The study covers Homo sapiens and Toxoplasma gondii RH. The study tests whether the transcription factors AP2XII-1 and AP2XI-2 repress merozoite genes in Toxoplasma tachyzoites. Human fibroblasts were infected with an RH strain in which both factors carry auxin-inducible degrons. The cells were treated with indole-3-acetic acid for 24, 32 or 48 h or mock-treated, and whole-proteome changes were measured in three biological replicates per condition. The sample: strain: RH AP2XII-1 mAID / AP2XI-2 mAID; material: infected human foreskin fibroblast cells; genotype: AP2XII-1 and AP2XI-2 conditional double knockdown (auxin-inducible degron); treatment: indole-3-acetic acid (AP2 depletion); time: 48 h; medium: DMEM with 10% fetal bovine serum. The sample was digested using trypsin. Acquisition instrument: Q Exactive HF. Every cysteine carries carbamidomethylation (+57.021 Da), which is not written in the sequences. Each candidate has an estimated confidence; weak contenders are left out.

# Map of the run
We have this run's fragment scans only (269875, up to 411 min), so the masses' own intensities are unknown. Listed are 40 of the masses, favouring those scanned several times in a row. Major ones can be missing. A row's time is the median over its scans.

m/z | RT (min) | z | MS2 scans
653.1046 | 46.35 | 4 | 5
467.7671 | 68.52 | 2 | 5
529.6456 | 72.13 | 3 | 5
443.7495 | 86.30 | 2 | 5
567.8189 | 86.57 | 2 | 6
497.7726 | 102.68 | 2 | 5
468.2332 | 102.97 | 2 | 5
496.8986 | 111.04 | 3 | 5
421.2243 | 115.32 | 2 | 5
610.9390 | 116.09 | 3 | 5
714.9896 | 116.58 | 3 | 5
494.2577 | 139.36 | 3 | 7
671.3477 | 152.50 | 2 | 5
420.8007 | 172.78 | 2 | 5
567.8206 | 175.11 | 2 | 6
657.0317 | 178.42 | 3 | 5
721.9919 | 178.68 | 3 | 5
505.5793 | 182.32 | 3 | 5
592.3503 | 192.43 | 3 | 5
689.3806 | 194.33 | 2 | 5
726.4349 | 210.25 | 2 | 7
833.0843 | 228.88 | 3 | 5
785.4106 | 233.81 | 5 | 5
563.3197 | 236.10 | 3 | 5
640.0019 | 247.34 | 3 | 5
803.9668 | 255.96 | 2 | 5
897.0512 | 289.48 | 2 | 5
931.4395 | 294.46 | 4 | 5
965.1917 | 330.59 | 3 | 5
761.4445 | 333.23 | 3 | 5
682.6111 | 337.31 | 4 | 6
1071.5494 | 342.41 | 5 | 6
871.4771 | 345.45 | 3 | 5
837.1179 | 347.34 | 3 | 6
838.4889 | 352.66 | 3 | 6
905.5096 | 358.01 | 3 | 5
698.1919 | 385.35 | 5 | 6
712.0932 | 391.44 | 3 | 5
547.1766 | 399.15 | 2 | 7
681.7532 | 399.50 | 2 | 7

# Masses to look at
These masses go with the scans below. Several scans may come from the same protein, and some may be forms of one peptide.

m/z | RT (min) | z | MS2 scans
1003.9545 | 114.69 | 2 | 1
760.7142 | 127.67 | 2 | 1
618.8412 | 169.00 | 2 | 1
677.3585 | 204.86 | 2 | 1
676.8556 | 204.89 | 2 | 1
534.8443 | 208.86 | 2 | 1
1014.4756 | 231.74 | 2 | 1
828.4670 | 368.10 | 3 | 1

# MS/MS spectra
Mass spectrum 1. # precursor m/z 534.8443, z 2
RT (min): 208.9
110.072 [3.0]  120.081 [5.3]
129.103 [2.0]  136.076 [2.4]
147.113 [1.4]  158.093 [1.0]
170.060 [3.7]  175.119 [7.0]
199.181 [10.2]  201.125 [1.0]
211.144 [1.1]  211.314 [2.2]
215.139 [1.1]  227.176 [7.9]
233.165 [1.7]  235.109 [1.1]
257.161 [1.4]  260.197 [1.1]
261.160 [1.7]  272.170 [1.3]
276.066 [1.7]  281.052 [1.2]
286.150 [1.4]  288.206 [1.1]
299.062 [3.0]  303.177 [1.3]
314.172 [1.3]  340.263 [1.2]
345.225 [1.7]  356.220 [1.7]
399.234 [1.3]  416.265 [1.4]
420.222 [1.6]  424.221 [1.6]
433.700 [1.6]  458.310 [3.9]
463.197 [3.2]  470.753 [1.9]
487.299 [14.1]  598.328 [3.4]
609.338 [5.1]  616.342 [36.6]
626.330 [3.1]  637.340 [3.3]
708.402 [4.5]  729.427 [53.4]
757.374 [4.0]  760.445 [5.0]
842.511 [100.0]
Peak identities: {"y(1) +R": 175.119, "y(2) +Q": 303.177, "y(3) +L": 416.265, "y(4) +A": 487.299, "y(5) +E": 616.342, "y(6) +L": 729.427, "y(7) +L": 842.511, "b(2) +LL": 227.176, "b(3) +L": 340.263, "y(1)-NH3": 158.093, "y(2)-NH3": 286.150, "y(3)-NH3": 399.234, "y(5)-H2O": 598.328, "a(2)": 199.181, "LEA internal": 314.172, "LLE internal": 356.220}
Putative peptide: LLLLEALQR (99%)
From: HEAT repeat-containing protein (BN1205_051425, V4Z2Q0, Toxoplasma gondii)
Probably mixed in: HDFLLMHVSSFIR, 3+, precursor 534.62. Ions: y(2) 288.206, y(5) 609.338, b(5) 626.330, y(6) 708.402, b(6) 757.374

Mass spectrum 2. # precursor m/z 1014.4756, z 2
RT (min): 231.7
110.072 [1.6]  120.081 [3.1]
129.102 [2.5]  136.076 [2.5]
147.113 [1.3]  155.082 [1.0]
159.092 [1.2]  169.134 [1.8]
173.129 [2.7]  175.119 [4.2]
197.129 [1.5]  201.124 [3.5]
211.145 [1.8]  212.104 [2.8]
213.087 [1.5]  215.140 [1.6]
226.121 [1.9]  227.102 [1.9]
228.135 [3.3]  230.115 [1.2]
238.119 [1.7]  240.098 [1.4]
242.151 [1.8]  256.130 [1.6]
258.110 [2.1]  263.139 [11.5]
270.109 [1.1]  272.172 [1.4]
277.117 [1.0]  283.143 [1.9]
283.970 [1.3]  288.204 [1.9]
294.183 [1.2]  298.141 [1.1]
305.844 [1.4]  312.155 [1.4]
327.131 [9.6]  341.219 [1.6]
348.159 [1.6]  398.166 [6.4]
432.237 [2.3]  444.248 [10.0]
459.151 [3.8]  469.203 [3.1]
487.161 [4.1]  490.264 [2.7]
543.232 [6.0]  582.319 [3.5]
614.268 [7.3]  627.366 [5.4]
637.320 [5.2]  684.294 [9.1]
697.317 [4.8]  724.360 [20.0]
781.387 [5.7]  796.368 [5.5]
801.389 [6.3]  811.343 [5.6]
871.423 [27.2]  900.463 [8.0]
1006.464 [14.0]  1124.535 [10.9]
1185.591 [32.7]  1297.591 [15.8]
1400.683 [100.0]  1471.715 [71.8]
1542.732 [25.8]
Peak identities: {"y(1) +R": 175.119, "y(4) +LSD": 490.264, "y(5) +F": 637.320, "y(6) +S": 724.360, "y(7) +F": 871.423, "y(10) +NSL": 1185.591, "y(12) +SQ": 1400.683, "y(13) +A": 1471.715, "y(14) +A": 1542.732, "b(3) +ASP": 256.130, "b(3)-H2O": 238.119, "a(3)": 228.135, "SL-CO internal": 173.129, "SL internal": 201.124, "PN internal": 212.104, "AAS internal": 230.115, "DAA internal": 258.110, "PND internal": 327.131, "PNDA internal": 398.166, "PNDAA internal": 469.203, "immonium F": 120.081}
Putative peptide: ASPNDAASQNSLFSFLSDR isolated at M+1 (55%); ASPN[+0.9840]DAASQNSLFSFLSDR (40%)
Deamidation and a 13C precursor both add about 1 Da.
From: COP9 signalosome complex subunit 3 (TGVEG_225450, B9Q7T1, Toxoplasma gondii)

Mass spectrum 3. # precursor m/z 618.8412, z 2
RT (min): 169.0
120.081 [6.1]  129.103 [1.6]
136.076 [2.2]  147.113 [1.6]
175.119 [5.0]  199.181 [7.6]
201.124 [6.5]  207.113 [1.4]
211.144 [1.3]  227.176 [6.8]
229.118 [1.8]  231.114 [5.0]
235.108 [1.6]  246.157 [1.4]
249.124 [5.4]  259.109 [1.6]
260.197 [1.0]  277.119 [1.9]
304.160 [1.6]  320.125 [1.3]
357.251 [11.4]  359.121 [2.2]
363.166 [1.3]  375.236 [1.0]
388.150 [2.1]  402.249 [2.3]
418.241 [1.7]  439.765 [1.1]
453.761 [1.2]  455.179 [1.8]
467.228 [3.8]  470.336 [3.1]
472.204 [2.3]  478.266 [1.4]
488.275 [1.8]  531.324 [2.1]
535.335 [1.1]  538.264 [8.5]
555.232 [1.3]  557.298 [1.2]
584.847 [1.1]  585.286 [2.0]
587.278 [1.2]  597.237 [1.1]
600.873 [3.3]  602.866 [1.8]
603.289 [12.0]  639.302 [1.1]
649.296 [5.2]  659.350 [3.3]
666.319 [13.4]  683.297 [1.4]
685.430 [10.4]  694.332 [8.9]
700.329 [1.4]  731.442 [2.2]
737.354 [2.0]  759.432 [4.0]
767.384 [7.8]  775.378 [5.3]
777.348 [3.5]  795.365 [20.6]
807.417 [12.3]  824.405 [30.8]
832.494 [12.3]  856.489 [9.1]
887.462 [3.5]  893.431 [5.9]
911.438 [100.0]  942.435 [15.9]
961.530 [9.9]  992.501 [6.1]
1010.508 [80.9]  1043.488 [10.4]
Peak identities: {"y(1) +R": 175.119, "y(2) +A": 246.157, "y(4) +GV": 402.249, "y(6) +FW[+31.9898]": 767.384, "y(7) +G": 824.405, "y(8) +S": 911.438, "y(9) +V": 1010.508, "b(2) +LL": 227.176, "y(5)-NH3": 603.289, "y(8)-H2O": 893.431, "y(9)-H2O": 992.501, "a(2)": 199.181, "immonium F": 120.081}
Putative peptide: LLVSGFW[+31.9898]GVAR (90%)
From: 7-dehydrocholesterol reductase (DHCR7, Q9UBM7, Homo sapiens)

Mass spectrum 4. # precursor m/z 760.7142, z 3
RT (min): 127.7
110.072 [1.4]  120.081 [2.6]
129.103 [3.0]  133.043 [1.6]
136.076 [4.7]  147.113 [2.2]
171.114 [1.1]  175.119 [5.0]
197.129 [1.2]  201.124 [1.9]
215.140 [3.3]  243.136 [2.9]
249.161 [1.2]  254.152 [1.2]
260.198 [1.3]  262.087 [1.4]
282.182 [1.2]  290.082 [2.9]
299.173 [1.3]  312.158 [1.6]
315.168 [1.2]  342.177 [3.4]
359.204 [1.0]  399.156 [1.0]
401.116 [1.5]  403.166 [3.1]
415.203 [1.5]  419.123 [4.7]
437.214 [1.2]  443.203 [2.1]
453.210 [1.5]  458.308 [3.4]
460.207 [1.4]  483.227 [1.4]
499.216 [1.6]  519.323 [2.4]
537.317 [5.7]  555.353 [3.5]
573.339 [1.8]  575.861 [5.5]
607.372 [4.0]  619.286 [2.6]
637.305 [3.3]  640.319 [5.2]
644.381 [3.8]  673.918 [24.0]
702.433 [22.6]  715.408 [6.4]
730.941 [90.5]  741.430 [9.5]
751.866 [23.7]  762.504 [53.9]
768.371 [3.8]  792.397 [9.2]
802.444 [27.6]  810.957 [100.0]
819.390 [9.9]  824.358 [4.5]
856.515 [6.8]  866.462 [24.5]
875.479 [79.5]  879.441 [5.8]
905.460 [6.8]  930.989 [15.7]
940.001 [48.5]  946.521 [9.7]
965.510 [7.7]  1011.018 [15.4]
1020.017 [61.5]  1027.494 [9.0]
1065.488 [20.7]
Peak identities: {"y(1) +R": 175.119, "y(4) +ALV": 458.308, "y(5) +D": 573.339, "y(6) +A": 644.381, "y(7) +A": 715.408, "y(8) +S": 802.444, "y(9) +Y": 965.510, "a(2)": 249.161, "immonium H": 110.072, "immonium C(cam)": 133.043, "immonium Y": 136.076}
Putative peptide: LYALQHCAAASEYSAADALVR (70%); something unlisted (30%)
From: Phosphoglycerate mutase family protein (BN1205_056750, B9QIX3, Toxoplasma gondii), if the peptide is right

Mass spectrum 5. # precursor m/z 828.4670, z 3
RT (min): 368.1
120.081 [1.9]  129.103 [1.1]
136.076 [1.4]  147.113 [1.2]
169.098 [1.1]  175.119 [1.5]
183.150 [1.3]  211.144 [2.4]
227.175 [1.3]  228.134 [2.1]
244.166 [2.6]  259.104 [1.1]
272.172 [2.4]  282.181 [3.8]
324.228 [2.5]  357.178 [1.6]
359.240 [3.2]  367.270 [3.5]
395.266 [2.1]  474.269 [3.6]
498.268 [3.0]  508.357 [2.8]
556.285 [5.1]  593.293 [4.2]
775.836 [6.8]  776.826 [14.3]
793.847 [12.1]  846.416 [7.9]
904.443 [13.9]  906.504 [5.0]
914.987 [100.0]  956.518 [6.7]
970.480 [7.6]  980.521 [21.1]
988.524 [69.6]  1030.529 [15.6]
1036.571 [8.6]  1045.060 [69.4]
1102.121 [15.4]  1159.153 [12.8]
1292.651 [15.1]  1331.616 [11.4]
Peak identities: {"y(1) +R": 175.119, "y(3) +AL": 359.240, "y(4) +D": 474.269, "y(8)": 970.480, "y(11) +PPQ": 1292.651, "y(16) 2+": 914.987, "y(17) 2+ +F": 988.524, "y(18) 2+ +L": 1045.060, "b(2) +AP": 169.098, "b(3) +L": 282.181, "b(4) +I": 395.266, "b(5) +L": 508.357, "y(18)-NH3 2+": 1036.571, "a(4)": 367.270, "PL-CO internal": 183.150, "PL internal": 211.144, "LI internal": 227.175, "PLI internal": 324.228, "immonium F": 120.081}
Putative peptide: APLILFPLLGRPPQSFFDDALR (90%)
From: RIC1 protein (BN1205_099980, A0A125YRN9, Toxoplasma gondii)

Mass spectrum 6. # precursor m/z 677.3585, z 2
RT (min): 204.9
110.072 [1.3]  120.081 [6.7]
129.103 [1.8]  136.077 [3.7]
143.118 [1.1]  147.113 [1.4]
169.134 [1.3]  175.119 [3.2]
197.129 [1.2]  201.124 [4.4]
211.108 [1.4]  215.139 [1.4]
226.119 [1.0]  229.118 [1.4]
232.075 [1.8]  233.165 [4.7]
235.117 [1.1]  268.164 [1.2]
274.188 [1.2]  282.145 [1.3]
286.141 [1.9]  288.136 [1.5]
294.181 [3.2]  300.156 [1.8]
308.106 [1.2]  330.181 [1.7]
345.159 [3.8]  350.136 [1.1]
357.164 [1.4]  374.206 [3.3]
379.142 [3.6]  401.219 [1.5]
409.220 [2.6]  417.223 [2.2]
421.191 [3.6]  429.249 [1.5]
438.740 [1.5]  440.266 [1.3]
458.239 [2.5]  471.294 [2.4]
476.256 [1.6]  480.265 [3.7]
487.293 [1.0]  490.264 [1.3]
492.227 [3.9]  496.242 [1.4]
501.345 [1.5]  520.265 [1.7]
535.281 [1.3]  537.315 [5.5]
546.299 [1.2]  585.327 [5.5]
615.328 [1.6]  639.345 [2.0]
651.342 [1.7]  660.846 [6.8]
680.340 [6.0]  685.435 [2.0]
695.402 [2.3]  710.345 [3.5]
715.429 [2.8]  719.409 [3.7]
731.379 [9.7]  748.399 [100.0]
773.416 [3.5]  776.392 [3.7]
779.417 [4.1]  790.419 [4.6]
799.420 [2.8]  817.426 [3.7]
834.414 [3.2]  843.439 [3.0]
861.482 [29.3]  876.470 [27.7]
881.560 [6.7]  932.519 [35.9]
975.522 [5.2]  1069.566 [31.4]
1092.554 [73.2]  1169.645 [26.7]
Peak identities: {"y(1) +R": 175.119, "y(3) +SF": 409.220, "y(5) +LE": 651.342, "y(6) +P": 748.399, "y(7) +L": 861.482, "y(8) +A": 932.519, "y(9) +C": 1092.554, "b(3) +IFC": 421.191, "b(4) +A": 492.227, "y(6)-NH3": 731.379, "a(2)": 233.165, "CA internal": 232.075, "FC internal": 308.106, "CAL internal": 345.159, "FCA internal": 379.142, "immonium F": 120.081}
Putative peptide: IFCALPLESFR isolated at M+1 (99%)
From: COP9 signalosome complex subunit 3 (TGVEG_225450, B9Q7T1, Toxoplasma gondii)

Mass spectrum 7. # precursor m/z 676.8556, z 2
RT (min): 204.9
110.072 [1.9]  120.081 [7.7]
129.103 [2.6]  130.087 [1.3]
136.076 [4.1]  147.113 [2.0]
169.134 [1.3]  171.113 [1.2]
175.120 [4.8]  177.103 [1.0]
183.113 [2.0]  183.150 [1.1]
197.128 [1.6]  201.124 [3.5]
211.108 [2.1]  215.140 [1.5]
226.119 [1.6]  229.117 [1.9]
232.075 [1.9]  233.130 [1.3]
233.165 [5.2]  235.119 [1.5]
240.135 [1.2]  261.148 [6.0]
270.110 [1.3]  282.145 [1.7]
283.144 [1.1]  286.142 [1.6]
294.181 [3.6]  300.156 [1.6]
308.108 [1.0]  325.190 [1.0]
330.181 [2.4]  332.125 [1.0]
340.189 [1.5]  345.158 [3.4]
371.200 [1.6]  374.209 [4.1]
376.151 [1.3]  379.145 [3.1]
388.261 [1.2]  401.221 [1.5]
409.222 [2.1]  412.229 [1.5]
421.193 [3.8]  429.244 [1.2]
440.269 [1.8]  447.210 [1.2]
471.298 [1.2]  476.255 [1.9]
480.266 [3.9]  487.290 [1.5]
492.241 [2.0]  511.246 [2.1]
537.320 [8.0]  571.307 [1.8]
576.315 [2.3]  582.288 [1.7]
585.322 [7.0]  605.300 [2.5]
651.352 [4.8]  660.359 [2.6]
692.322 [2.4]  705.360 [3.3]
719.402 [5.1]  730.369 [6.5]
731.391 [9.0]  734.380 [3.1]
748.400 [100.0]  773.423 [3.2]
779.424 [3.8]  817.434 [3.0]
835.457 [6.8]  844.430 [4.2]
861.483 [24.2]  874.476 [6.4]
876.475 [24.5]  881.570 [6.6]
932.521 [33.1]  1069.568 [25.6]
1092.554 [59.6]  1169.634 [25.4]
Peak identities: {"y(1) +R": 175.120, "y(3) +SF": 409.222, "y(5) +LE": 651.352, "y(6) +P": 748.400, "y(7) +L": 861.483, "y(8) +A": 932.521, "y(9) +C": 1092.554, "b(3) +IFC": 421.193, "a(2)": 233.165, "CA internal": 232.075, "FC internal": 308.108, "PLE internal": 340.189, "CAL internal": 345.158, "FCA internal": 379.145, "immonium F": 120.081}
Putative peptide: IFCALPLESFR (99%)
From: COP9 signalosome complex subunit 3 (TGVEG_225450, B9Q7T1, Toxoplasma gondii)

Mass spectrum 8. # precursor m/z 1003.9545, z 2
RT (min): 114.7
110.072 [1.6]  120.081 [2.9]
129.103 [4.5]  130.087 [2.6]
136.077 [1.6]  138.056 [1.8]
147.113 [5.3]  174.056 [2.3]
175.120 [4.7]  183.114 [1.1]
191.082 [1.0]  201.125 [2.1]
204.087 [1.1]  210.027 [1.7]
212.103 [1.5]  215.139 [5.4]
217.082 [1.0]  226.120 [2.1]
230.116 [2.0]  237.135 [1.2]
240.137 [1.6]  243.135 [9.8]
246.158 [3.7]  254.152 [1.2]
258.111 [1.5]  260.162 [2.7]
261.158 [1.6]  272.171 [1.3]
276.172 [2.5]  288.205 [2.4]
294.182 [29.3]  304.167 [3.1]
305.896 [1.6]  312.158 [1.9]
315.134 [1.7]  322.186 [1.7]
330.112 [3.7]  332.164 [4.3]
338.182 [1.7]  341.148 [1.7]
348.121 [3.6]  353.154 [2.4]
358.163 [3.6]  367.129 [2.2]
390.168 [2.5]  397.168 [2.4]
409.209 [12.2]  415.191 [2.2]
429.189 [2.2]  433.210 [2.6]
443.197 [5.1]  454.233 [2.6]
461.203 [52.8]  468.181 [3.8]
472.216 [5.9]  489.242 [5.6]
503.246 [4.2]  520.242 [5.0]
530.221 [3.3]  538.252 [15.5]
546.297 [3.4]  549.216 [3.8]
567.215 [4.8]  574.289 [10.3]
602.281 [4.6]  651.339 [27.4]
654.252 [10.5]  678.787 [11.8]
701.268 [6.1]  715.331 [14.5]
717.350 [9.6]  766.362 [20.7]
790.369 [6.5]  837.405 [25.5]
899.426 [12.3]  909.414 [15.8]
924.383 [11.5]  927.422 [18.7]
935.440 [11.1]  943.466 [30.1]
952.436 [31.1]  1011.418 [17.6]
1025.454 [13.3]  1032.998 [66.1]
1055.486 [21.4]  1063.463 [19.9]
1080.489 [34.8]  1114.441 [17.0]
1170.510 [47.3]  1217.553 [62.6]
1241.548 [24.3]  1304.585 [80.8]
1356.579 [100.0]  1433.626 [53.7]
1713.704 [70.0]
Peak identities: {"y(1) +K": 147.113, "y(2) +F": 294.182, "y(3) +D": 409.209, "y(4) +E": 538.252, "y(5) +I": 651.339, "y(6) +D": 766.362, "y(7) +A": 837.405, "y(8) +D": 952.436, "y(9) +Q": 1080.489, "y(10) +H": 1217.553, "y(11) +S": 1304.585, "y(12) +E": 1433.626, "b(2) +IE": 243.135, "b(3) +W[+31.9898]": 461.203, "b(4) +L": 574.289, "b(6) +ES": 790.369, "b(7) +H": 927.422, "b(8) +Q": 1055.486, "b(9) +D": 1170.510, "b(10) +A": 1241.548, "b(11) +D": 1356.579, "b(11) 2+": 678.787, "y(1)-H2O": 129.103, "y(1)-NH3": 130.087, "y(2)-H2O": 276.172, "y(4)-H2O": 520.242, "y(9)-NH3": 1063.463, "b(3)-H2O": 443.197, "b(7)-H2O": 909.414, "a(2)": 215.139, "a(3)": 433.210, "a(4)": 546.297, "a(7)": 899.426, "ES internal": 217.082, "W[+31.9898]L-CO internal": 304.167, "EW[+31.9898]-H2O internal": 330.112, "W[+31.9898]L internal": 332.164, "EW[+31.9898] internal": 348.121, "DIE internal": 358.163, "immonium H": 110.072, "immonium F": 120.081}
Putative peptide: IEW[+31.9898]LESHQDADIEDFK (90%)
From: Endoplasmic reticulum chaperone BiP (HSPA5, P11021, Homo sapiens)

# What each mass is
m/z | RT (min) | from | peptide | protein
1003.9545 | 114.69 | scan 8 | IEW[+31.9898]LESHQDADIEDFK | HSPA5
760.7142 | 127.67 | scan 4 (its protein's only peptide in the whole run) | LYALQHCAAASEYSAADALVR (uncertain) | Phosphoglycerate mutase family protein (B9QIX3), if the peptide is right (rests on one peptide)
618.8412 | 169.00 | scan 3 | LLVSGFW[+31.9898]GVAR | DHCR7
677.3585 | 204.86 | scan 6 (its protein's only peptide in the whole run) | IFCALPLESFR isolated at M+1 | COP9 signalosome complex subunit 3 (B9Q7T1) (rests on one peptide)
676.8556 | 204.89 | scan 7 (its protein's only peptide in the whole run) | IFCALPLESFR | COP9 signalosome complex subunit 3 (B9Q7T1) (rests on one peptide)
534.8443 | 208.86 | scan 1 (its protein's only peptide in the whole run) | LLLLEALQR | HEAT repeat-containing protein (V4Z2Q0) (rests on one peptide)
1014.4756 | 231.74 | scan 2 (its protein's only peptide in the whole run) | ASPNDAASQNSLFSFLSDR isolated at M+1 (uncertain) | COP9 signalosome complex subunit 3 (B9Q7T1) (rests on one peptide)
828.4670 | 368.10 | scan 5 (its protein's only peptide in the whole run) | APLILFPLLGRPPQSFFDDALR | RIC1 protein (A0A125YRN9) (rests on one peptide)

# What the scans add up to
- Scans 2, 6 and 7: 2 peptides of COP9 signalosome complex subunit 3 (TGVEG_225450, B9Q7T1, Toxoplasma gondii). These scans cover residues 337-355 and 397-407 of its 579 residues.